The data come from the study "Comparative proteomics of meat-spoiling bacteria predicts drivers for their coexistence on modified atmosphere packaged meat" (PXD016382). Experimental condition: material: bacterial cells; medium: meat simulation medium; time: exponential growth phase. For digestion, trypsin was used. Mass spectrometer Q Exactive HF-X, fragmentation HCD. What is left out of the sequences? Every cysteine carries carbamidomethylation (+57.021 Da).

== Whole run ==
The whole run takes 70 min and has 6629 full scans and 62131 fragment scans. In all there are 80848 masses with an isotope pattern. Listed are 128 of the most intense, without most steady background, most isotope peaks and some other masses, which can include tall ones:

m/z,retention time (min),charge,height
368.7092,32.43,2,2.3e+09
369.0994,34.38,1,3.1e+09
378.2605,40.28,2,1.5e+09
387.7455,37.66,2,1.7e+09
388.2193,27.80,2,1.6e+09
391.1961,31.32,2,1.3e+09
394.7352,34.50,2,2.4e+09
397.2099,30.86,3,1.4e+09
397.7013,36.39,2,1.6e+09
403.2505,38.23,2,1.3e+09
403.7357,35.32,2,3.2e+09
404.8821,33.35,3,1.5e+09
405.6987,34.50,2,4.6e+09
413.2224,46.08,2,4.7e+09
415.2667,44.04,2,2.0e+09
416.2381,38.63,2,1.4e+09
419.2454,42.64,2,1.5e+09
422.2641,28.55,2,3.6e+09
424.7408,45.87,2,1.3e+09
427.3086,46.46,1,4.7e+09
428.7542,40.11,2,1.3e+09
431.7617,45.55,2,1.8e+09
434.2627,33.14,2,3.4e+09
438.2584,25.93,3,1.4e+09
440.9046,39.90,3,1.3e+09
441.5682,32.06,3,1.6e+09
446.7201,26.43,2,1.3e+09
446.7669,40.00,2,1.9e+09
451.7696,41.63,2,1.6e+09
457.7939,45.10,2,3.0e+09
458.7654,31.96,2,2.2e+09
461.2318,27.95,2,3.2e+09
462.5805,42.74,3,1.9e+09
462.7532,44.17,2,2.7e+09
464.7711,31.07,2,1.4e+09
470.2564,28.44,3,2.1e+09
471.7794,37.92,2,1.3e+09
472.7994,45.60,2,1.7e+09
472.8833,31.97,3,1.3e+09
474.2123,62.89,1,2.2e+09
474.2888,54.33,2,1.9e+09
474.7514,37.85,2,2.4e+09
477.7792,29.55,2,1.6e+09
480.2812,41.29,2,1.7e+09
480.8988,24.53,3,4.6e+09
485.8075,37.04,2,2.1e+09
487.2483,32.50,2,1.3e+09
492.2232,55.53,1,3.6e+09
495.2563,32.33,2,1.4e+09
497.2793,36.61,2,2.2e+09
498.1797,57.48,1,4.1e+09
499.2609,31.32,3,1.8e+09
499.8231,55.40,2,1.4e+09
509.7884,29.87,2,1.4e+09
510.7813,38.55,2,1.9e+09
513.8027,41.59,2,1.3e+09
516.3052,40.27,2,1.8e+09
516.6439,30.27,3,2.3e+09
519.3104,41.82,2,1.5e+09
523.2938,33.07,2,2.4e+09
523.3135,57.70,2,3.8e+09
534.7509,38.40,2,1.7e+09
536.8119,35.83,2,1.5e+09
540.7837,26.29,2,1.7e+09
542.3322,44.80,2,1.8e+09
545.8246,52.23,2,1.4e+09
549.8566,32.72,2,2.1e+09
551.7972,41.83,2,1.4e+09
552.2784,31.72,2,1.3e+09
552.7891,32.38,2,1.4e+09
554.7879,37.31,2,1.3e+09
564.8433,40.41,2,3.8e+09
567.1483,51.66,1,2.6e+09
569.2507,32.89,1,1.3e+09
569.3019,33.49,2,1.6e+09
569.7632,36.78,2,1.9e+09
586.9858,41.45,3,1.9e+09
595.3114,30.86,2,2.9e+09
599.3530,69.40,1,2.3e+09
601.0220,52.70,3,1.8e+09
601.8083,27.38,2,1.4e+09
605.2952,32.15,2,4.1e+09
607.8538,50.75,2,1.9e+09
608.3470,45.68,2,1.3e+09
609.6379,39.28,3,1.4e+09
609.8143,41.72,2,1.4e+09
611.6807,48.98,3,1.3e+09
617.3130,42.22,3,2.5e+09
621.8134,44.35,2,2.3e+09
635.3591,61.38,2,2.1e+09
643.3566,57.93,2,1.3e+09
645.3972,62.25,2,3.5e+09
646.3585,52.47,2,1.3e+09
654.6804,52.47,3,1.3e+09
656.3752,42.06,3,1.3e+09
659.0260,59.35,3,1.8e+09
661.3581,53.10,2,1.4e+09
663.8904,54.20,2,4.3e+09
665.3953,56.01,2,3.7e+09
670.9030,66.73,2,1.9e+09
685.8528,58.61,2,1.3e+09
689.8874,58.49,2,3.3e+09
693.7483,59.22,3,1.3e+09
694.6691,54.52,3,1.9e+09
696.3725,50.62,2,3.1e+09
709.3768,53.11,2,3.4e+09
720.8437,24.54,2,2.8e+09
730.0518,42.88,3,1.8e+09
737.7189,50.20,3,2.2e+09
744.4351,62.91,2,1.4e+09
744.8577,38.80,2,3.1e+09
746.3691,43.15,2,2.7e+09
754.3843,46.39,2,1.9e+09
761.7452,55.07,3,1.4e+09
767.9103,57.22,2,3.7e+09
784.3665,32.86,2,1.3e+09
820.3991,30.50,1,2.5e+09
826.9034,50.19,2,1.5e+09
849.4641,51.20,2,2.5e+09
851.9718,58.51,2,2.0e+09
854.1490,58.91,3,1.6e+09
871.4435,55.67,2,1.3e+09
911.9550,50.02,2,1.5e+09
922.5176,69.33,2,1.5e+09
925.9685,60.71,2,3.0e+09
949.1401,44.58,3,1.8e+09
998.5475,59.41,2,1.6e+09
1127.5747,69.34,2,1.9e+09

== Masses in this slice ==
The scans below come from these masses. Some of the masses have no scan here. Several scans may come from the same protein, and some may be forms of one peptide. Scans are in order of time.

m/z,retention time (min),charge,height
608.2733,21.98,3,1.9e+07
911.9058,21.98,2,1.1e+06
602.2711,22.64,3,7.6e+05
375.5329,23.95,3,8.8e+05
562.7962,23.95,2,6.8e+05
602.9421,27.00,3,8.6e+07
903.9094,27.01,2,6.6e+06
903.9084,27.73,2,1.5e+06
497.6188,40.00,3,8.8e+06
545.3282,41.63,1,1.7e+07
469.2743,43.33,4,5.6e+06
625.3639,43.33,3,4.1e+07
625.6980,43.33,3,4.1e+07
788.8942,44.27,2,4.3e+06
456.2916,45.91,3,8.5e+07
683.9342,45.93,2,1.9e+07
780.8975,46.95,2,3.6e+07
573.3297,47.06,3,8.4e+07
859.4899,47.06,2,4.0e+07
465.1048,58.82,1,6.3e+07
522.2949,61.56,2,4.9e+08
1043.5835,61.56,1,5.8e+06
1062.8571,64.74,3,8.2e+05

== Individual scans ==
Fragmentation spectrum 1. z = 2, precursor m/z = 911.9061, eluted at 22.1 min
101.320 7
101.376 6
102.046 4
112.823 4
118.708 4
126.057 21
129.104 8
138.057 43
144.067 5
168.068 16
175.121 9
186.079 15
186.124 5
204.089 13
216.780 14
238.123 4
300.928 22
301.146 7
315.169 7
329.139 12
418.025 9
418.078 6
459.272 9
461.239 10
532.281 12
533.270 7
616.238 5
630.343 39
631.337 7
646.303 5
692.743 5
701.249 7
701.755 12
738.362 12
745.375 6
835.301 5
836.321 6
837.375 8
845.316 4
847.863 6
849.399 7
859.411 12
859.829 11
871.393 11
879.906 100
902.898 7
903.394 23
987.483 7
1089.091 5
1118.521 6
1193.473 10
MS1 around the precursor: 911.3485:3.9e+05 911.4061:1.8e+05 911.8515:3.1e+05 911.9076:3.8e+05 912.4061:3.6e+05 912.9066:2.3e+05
Plausible peptides:
1. KGEM[Oxidation]QDMQNN[Deamidated]GNGQVR [very high]
From: Large ribosomal subunit assembly factor BipA (typA, A0AAW9JUU0)
Peak annotations:
precursor-64^2: 879.906
y6: 630.343
precursor-17^2: 903.394
y8: 859.411
b10: 1193.473
y1: 175.121
y4: 459.272
precursor-18^2: 902.898
b3: 315.169
y9: 987.483
b7: 836.321
y10: 1118.521
y15^2: 847.863
y7: 745.375
b2: 186.124

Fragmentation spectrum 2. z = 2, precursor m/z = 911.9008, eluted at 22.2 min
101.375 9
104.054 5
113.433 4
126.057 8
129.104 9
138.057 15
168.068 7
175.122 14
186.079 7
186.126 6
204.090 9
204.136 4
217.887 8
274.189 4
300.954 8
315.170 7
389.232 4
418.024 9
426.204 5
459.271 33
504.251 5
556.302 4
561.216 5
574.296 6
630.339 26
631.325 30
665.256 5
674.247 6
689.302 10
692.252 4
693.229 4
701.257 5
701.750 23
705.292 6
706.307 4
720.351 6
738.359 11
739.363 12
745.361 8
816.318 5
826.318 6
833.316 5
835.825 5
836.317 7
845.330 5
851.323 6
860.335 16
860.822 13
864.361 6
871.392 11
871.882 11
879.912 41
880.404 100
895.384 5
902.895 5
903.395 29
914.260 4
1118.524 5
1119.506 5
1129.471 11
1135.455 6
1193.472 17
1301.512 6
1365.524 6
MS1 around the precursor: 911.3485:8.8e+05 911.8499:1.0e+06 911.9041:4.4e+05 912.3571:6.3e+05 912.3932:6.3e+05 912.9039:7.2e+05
Plausible peptides:
1. KGEMQDM[Oxidation]QNN[Deamidated]GNGQVR [very low]
2. KGEMQDM[Oxidation]QNNGN[Deamidated]GQVR [very low]
The fragments leave the site open.
From: Large ribosomal subunit assembly factor BipA (typA, A0AAW9JUU0), if the peptide is right
Peak annotations (top candidate):
y4: 459.271
precursor-17^2: 903.395
y6: 630.339
b10: 1193.472
y1: 175.122
b10-64: 1129.471
b6: 689.302
y7: 745.361
b3: 315.170
b2: 186.126
b12-17^2: 674.247
precursor-18^2: 902.895
imm M: 104.054
y2: 274.189

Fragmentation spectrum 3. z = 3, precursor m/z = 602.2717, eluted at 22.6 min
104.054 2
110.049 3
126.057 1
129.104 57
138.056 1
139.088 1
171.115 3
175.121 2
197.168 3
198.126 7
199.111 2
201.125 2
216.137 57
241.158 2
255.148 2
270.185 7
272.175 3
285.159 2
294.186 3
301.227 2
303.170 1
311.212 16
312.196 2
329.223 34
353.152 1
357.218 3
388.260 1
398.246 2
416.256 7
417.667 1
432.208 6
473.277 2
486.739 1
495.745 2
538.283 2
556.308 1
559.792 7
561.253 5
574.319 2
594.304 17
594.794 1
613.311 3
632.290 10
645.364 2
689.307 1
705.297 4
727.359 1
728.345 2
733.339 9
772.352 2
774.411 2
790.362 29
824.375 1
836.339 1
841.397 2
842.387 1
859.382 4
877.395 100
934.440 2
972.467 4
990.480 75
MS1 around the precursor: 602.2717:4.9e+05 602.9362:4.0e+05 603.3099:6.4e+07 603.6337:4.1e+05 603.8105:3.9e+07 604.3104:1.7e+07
Plausible peptides:
1. KGEM[Oxidation]QDMQNNGN[Ammonia-loss]GQVR [very low]
2. KGEM[Oxidation]QDMQNNGNGQ[Ammonia-loss]VR [very low]
The fragments leave the site open.
From: Large ribosomal subunit assembly factor BipA (typA, A0AAW9JUU0), if the peptide is right
Peak annotations (top candidate):
b6: 705.297
y6: 613.311
y8: 841.397
y1: 175.121
imm M: 104.054
b7: 836.339
y7: 727.359
b6^2: 353.152
y8-17: 824.375

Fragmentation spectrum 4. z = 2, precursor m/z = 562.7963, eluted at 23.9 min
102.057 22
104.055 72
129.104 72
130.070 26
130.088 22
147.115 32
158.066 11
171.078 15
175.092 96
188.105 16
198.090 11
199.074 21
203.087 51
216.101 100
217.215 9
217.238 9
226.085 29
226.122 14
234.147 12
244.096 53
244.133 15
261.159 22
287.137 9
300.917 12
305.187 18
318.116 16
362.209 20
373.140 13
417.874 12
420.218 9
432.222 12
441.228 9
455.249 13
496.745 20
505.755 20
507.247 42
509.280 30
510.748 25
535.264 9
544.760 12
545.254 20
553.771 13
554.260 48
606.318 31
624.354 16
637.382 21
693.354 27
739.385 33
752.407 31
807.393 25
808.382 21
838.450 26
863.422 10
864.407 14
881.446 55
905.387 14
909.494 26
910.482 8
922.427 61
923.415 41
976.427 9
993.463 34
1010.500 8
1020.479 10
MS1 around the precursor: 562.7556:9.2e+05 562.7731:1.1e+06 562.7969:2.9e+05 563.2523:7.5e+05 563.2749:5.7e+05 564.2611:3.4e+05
Plausible peptides:
1. NTAVDYKGTR [high]
From: Large ribosomal subunit assembly factor BipA (typA, A0AAW9JUU0)
Peak annotations:
b2: 216.101
y6: 739.385
y8: 909.494
y7: 838.450
b2-17: 199.074
a2: 188.105
y5: 624.354
y8^2: 455.249
b2-18: 198.090
b3: 287.137
Likely interfering peptide: MADNSVSDASK (2+, m/z 562.75): y1 147.115, b2 203.087, y2 234.147, y3 305.187, b3 318.116, y5 507.247, y6 606.318, y7 693.354, y8 807.393, y9 922.427, y10 993.463

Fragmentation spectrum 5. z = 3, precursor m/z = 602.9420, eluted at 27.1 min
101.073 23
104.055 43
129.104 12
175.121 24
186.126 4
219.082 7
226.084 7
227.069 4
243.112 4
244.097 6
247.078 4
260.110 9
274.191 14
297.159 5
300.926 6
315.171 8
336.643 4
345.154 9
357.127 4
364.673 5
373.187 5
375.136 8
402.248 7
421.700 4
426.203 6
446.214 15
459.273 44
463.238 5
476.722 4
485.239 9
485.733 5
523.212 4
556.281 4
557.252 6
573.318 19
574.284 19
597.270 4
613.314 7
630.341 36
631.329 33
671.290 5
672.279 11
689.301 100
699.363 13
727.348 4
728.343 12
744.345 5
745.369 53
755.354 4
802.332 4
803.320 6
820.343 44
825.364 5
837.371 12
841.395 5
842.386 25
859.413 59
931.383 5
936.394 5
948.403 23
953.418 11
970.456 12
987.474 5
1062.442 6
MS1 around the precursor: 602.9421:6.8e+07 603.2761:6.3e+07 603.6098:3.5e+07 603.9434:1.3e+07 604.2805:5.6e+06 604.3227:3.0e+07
Against scan 1, the neutral mass is about 15.99 Da lighter. Recurring here: scan 1's b2, b3, y1, y4, y6, y7, y8 and y9. Shifted by that mass: scan 1's b7 to 820.343.
Plausible peptides:
1. KGEMQDMQNN[Deamidated]GNGQVR [very high]
From: Large ribosomal subunit assembly factor BipA (typA, A0AAW9JUU0)
Peak annotations:
b6: 689.301
y8: 859.413
y7: 745.369
y4: 459.273
b7: 820.343
imm M: 104.055
y6: 630.341
y8-17: 842.386
y1: 175.121
imm Q: 101.073
b8: 948.403
y5: 573.318
b4: 446.214
y2: 274.191
y7-17: 728.343
b6-17: 672.279
internal MQ: 260.110
b6^2: 345.154
internal MQD: 375.136
b3: 315.171
y6-17: 613.314
internal DM-28: 219.082
y3: 402.248
b5-17: 557.252
internal QD: 244.097
b7-17: 803.320
b9: 1062.442
y9: 987.474
b3-18: 297.159
b6-18: 671.290
b8-17: 931.383
y7^2: 373.187
y7-17^2: 364.673
precursor-17^3: 597.270
internal QN: 243.112
b7-18: 802.332
b6-17^2: 336.643
internal DM: 247.078
b2: 186.126
y8-17^2: 421.700
b9-17^2: 523.212

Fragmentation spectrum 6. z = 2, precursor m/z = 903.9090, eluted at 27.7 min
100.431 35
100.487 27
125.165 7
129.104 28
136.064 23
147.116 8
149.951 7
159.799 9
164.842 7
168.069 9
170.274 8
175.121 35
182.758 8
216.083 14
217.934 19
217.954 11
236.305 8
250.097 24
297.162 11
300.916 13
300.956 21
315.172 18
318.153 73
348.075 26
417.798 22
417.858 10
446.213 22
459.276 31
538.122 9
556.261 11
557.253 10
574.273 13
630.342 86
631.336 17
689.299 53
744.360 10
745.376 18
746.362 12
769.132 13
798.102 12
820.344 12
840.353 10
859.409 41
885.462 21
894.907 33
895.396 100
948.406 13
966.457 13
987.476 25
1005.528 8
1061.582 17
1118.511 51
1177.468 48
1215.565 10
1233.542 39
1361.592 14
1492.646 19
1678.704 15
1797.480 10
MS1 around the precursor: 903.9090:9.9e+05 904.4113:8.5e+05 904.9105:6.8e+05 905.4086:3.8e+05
The same neutral mass as scan 5, at another charge. Recurring here: scan 5's b7, b8, y1, y4, y6, y7, y8 and y9.
Plausible peptides:
1. KGEMQDMQNN[Deamidated]GNGQVR [very high]
From: Large ribosomal subunit assembly factor BipA (typA, A0AAW9JUU0)
Peak annotations:
precursor-17^2: 895.396
y6: 630.342
b6: 689.299
y10: 1118.511
b10: 1177.468
y8: 859.409
y11: 1233.542
y1: 175.121
precursor-18^2: 894.907
y4: 459.276
y9: 987.476
b4: 446.213
y13: 1492.646
y7: 745.376
b3: 315.172
y15: 1678.704
y12: 1361.592
b5: 574.273
b8: 948.406
b7: 820.344
b3-18: 297.162
b5-18: 556.261
b5-17: 557.253

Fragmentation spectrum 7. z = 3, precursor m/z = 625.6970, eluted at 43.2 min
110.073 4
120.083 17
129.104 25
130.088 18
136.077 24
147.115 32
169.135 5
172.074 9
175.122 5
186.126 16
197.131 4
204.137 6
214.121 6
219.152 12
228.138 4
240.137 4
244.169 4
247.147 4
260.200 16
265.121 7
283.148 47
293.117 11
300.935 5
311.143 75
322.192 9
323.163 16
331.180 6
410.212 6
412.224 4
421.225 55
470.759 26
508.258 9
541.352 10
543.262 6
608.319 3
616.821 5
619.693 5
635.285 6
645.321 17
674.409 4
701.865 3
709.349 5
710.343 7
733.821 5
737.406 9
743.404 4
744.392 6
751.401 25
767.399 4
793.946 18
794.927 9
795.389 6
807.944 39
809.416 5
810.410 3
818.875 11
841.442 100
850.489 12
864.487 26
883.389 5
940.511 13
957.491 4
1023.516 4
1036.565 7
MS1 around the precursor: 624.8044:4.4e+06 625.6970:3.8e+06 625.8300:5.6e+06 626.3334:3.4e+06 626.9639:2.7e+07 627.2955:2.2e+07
Plausible peptides:
1. REGYELQVSRPSVILK picked at isotope +1 [moderate]
From: Large ribosomal subunit assembly factor BipA (typA, A0AAW9JUU0), if the peptide is right
Peak annotations:
b14^2: 807.944
y1: 147.115
b15^2: 864.487
b13^2: 751.401
y1-18: 129.104
imm Y: 136.077
y1-17: 130.088
y2: 260.200
y15-18^2: 850.489
b5: 635.285
precursor-17^3: 619.693
b8-18: 957.491
b12^2: 701.865

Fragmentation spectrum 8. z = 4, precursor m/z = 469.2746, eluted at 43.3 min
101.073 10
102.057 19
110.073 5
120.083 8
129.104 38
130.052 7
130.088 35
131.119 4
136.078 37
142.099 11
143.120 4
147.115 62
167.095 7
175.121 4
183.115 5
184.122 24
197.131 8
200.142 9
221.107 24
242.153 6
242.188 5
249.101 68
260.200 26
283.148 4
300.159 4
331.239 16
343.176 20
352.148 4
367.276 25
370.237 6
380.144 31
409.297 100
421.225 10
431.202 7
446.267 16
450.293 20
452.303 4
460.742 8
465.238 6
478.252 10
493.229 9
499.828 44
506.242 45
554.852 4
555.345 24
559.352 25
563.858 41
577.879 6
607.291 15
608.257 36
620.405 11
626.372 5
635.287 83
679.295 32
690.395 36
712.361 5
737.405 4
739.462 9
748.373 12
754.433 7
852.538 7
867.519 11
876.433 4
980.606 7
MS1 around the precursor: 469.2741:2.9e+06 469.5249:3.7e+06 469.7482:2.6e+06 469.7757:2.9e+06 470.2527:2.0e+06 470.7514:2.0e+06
Plausible peptides:
1. REGYELQVSRPSVILK [very high]
From: Large ribosomal subunit assembly factor BipA (typA, A0AAW9JUU0)
Peak annotations:
b5: 635.287
y1: 147.115
b4: 506.242
y9^2: 499.828
y10^2: 563.858
y1-18: 129.104
imm Y: 136.078
y1-17: 130.088
y2: 260.200
y10-17^2: 555.345
y8^2: 450.293
b3: 343.176
imm E: 102.057
a5: 607.291
b6: 748.373
y11^2: 620.405
imm Q: 101.073
y2-18: 242.188
b7: 876.433
y10-18^2: 554.852

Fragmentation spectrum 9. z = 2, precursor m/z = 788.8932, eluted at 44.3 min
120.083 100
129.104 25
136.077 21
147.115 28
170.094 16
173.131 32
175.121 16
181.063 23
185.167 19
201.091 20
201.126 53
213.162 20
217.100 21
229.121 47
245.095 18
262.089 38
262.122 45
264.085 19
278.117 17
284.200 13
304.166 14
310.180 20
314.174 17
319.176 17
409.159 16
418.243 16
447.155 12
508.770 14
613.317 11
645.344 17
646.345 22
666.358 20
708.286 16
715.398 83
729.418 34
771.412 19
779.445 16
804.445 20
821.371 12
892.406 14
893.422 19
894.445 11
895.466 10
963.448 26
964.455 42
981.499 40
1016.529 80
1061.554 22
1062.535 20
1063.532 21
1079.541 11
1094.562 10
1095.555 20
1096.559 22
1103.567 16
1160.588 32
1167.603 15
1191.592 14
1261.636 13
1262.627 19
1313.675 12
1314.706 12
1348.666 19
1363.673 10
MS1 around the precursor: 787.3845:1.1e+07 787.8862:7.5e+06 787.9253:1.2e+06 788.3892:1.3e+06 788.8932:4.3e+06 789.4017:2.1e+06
Plausible peptides:
1. VESTGSPDAW[Oxidation]IVSGR [moderate]
From: Large ribosomal subunit assembly factor BipA (typA, A0AAW9JUU0), if the peptide is right
Peak annotations:
y6-18: 715.398
y9: 1016.529
a2: 201.126
b2: 229.121
y11: 1160.588
y7: 804.445
y13: 1348.666
y3: 319.176
y1: 175.121
y4: 418.243
y10: 1103.567
y9^2: 508.770
y12: 1261.636

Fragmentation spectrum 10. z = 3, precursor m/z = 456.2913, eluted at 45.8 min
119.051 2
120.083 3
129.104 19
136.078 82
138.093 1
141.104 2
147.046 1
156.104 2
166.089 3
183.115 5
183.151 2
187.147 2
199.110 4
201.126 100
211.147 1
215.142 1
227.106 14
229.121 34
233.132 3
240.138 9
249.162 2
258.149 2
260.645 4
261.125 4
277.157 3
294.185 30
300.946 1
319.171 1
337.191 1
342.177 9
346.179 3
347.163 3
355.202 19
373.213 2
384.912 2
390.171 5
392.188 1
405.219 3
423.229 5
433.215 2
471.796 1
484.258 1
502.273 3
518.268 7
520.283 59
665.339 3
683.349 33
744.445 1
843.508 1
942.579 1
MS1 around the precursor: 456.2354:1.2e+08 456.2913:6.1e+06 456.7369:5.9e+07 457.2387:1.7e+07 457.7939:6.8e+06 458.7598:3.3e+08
Plausible peptides:
1. LTPIVVVNKIDR [high]
From: Large ribosomal subunit assembly factor BipA (typA, A0AAW9JUU0)
Peak annotations:
b3-18: 294.185
y10^3: 384.912
a2: 187.147
y7: 843.508
b2: 215.142
y8^2: 471.796
y8: 942.579
y6: 744.445

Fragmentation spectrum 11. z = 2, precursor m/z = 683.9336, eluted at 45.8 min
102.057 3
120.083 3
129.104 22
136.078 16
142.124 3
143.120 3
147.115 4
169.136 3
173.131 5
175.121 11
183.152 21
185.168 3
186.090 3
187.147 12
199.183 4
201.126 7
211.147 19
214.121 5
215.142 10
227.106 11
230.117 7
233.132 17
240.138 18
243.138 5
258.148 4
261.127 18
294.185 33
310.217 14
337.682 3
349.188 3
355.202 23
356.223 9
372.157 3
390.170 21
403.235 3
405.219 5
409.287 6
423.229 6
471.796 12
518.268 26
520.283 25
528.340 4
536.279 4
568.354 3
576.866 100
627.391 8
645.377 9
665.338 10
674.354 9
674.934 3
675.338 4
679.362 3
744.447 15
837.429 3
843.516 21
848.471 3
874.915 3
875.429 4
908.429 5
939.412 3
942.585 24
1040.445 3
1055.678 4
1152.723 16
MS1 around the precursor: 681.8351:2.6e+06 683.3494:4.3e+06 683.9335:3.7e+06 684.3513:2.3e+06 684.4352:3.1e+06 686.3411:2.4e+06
The same neutral mass as scan 10, in a different charge state and at about the same time. Shared peaks include scan 10's b2, y6, y7, y8 and y8^2.
Plausible peptides:
1. LTPIVVVNKIDR [very high]
From: Large ribosomal subunit assembly factor BipA (typA, A0AAW9JUU0)
Peak annotations:
y10^2: 576.866
b3-18: 294.185
y8: 942.585
y7: 843.516
internal PI-28: 183.152
internal PI: 211.147
y10: 1152.723
y6: 744.447
internal PIV: 310.217
a2: 187.147
y8^2: 471.796
y1: 175.121
b2: 215.142
y5: 645.377
y11^2: 627.391
internal PIVV: 409.287
internal VN: 214.121
y9^2: 528.340
y9: 1055.678
precursor-18^2: 674.934
y3: 403.235
y10-17^2: 568.354

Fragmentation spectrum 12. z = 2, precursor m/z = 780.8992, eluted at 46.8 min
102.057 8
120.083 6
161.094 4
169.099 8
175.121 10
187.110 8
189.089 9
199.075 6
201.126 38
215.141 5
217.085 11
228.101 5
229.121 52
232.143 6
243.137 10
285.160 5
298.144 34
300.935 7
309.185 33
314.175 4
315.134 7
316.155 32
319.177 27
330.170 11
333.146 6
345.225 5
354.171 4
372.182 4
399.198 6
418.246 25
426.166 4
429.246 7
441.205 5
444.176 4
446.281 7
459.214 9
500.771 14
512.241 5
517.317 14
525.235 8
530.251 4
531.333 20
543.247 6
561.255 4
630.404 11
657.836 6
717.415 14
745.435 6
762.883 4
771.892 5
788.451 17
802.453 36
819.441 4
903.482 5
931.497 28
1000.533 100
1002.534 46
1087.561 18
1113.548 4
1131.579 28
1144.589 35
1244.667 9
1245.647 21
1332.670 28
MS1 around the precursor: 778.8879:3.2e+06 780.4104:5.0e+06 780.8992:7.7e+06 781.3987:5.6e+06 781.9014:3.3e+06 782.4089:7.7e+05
Plausible peptides:
1. VESTGSPDAWIVSGR [very high]
From: Large ribosomal subunit assembly factor BipA (typA, A0AAW9JUU0)
Peak annotations:
y9: 1000.533
b2: 229.121
a2: 201.126
y11: 1144.589
b3-18: 298.144
b3: 316.155
y13: 1332.670
y3: 319.177
y4: 418.246
y12: 1245.647
y5: 531.333
y10: 1087.561
y7: 788.451
y9^2: 500.771
y6: 717.415
internal ES: 217.085
y1: 175.121
internal ST: 189.089
internal VS: 187.110
internal VS-18: 169.099
imm E: 102.057
internal STGS: 333.146
y13-18^2: 657.836
b6-18: 543.247
y2: 232.143
internal ES-18: 199.075
y8: 903.482
precursor-18^2: 771.892
b6: 561.255
internal ST-28: 161.094

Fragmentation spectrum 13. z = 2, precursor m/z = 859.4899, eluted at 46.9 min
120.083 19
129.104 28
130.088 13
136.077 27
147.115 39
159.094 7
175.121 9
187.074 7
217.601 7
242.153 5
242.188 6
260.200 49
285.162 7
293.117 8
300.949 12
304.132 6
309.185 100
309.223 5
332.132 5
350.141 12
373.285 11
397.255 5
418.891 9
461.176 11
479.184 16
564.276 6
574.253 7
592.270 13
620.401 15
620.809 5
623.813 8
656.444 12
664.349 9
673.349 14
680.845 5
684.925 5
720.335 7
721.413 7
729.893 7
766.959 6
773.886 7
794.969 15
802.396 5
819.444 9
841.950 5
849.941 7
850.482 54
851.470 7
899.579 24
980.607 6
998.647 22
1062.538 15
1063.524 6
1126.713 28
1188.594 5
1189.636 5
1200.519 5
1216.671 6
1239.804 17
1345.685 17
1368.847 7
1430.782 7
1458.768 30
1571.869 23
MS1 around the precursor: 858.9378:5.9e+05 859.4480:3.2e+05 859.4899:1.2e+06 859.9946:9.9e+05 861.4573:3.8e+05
Against scan 8, the neutral mass is about 156.10 Da lighter. Recurring here: scan 8's y1, y2 and y11^2. Moved by the same mass: that scan's b3 to 187.074 (b2 here), b4 to 350.141 (b3 here), b5 to 479.184 (b4 here), b6 to 592.270 (b5 here), b7 to 720.335 (b6 here).
Plausible peptides:
1. EGYELQVSRPSVILK [very high]
From: Large ribosomal subunit assembly factor BipA (typA, A0AAW9JUU0)
Peak annotations:
precursor-18^2: 850.482
y2: 260.200
y1: 147.115
b13: 1458.768
y1-18: 129.104
y10: 1126.713
imm Y: 136.077
y8: 899.579
b14: 1571.869
y9: 998.647
b12: 1345.685
y11: 1239.804
b4: 479.184
b9: 1062.538
y11^2: 620.401
y14^2: 794.969
b12^2: 673.349
b5: 592.270
y1-17: 130.088
y6: 656.444
b3: 350.141
y3: 373.285
b4-18: 461.176
b12-18^2: 664.349
b11^2: 623.813
internal YE: 293.117
b5-18: 574.253
b13^2: 729.893
a13: 1430.782
b6: 720.335
b2: 187.074
y12: 1368.847
y2-18: 242.188
a5: 564.276
y12^2: 684.925
b3-18: 332.132
internal LQ: 242.153

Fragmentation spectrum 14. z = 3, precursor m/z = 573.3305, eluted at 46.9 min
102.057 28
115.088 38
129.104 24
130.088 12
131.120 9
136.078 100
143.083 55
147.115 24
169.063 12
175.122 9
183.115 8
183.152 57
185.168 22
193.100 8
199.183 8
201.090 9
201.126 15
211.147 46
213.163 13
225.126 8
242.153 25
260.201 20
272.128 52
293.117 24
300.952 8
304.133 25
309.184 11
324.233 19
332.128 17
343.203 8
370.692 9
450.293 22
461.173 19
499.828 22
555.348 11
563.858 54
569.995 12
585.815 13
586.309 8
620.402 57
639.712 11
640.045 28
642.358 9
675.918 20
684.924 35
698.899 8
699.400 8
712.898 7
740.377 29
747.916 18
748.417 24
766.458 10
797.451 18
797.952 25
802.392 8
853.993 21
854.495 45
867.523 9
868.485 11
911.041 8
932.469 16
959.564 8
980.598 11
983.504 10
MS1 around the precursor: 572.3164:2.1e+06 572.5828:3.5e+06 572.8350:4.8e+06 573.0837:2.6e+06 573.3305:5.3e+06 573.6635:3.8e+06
The same neutral mass as scan 13, in a different charge state and at about the same time. Shared peaks include that scan's y1, y2, y11^2 and y12^2.
Plausible peptides:
1. EGYELQVSRPSVILK [very high]
From: Large ribosomal subunit assembly factor BipA (typA, A0AAW9JUU0)
Peak annotations:
imm Y: 136.078
y11^2: 620.402
y10^2: 563.858
y12^2: 684.924
a1: 102.057
y1: 147.115
y1-18: 129.104
y9^2: 499.828
y8^2: 450.293
y2: 260.201
y12-18^2: 675.918
b4-18: 461.173
b3-18: 332.128
b2-18: 169.063
y1-17: 130.088
y10-17^2: 555.348
y13^2: 766.458

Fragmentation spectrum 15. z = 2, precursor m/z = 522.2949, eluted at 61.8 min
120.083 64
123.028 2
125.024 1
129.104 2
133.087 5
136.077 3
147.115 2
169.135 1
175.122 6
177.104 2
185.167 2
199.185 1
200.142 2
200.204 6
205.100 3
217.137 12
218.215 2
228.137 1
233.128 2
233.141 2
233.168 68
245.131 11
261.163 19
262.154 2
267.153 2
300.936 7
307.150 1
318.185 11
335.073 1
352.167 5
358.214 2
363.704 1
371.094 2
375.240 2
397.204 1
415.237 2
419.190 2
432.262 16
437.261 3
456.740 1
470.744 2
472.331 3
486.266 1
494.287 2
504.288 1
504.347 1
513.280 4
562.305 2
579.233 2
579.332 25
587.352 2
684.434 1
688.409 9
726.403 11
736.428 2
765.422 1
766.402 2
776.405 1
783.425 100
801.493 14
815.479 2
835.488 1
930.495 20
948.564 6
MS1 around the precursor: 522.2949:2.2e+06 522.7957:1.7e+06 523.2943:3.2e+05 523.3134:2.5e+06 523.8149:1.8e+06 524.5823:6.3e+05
Plausible peptides:
1. LFGFFGLSR [very high]
From: Large ribosomal subunit assembly factor BipA (typA, A0AAW9JUU0)
Peak annotations:
y7: 783.425
a2: 233.168
imm F: 120.083
y5: 579.332
y8: 930.495
b2: 261.163
y4: 432.262
b3: 318.185
y6: 726.403
y1: 175.122
internal FGF: 352.167
internal FG: 205.100
internal FG-28: 177.104
y3-17: 358.214
y7-17: 766.402
y3: 375.240
y4-17: 415.237
y2: 262.154
y5-17: 562.305
y6^2: 363.704

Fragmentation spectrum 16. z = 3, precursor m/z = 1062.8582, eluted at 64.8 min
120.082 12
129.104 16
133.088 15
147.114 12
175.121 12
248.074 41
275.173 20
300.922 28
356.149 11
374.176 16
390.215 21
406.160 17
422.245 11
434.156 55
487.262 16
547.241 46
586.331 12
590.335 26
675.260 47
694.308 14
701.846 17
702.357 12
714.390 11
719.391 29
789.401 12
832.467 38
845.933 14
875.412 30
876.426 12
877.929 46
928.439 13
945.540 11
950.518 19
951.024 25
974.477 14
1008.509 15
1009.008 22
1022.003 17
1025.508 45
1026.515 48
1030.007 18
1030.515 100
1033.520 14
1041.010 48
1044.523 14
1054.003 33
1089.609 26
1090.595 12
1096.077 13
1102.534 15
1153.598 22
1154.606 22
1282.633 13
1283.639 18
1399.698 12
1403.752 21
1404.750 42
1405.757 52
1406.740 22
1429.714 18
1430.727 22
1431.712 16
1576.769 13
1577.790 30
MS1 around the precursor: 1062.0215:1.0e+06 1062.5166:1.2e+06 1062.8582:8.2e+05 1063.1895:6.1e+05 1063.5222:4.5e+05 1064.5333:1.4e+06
Plausible peptides:
1. VCEPFELVQIDTPEEYM[Oxidation]GSIIESLSQR picked at isotope +1 [high]
From: Large ribosomal subunit assembly factor BipA (typA, A0AAW9JUU0)
Peak annotations:
y15^2: 877.929
y7: 832.467
b7: 875.412
y6: 719.391
y10: 1089.609
y5: 590.335
y3: 390.215
b12: 1431.712
b9: 1102.534
y15-64^2: 845.933
y18-18^2: 1033.520
b8: 974.477
y16^2: 928.439
imm F: 120.082
y6-17: 702.357
y12: 1399.698
y1: 175.121
y8: 945.540

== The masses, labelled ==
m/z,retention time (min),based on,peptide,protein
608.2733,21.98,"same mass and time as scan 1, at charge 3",KGEM[Oxidation]QDMQNN[Deamidated]GNGQVR,typA
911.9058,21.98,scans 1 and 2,KGEM[Oxidation]QDMQNN[Deamidated]GNGQVR,typA
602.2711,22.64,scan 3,KGEM[Oxidation]QDMQNNGN[Ammonia-loss]GQVR (only a guess),"typA, if the peptide is right"
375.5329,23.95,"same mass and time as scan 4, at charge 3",NTAVDYKGTR,typA
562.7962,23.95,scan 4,NTAVDYKGTR,typA
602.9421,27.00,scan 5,KGEMQDMQNN[Deamidated]GNGQVR,typA
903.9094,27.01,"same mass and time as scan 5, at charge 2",KGEMQDMQNN[Deamidated]GNGQVR,typA
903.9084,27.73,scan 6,KGEMQDMQNN[Deamidated]GNGQVR,typA
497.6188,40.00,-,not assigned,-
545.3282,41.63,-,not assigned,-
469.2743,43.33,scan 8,REGYELQVSRPSVILK,typA
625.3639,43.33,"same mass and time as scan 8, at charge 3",REGYELQVSRPSVILK,typA
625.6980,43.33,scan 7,REGYELQVSRPSVILK picked at isotope +1 (uncertain),"typA, if the peptide is right"
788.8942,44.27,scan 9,VESTGSPDAW[Oxidation]IVSGR (uncertain),"typA, if the peptide is right"
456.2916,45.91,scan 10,LTPIVVVNKIDR,typA
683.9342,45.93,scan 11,LTPIVVVNKIDR,typA
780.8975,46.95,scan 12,VESTGSPDAWIVSGR,typA
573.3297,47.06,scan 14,EGYELQVSRPSVILK,typA
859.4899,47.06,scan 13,EGYELQVSRPSVILK,typA
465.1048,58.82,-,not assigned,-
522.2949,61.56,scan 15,LFGFFGLSR,typA
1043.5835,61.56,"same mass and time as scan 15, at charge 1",LFGFFGLSR,typA
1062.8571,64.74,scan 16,VCEPFELVQIDTPEEYM[Oxidation]GSIIESLSQR picked at isotope +1,typA

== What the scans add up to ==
- Scans 1, 4, 5, 6, 8, 10, 11, 12, 13, 14, 15 and 16: 8 peptides of Large ribosomal subunit assembly factor BipA (typA, A0AAW9JUU0). These scans cover residues 62-71, 123-134, 258-266, 351-365, 379-394 and 400-442 of its 613 residues. Scans 2, 3, 7 and 9 may belong here too.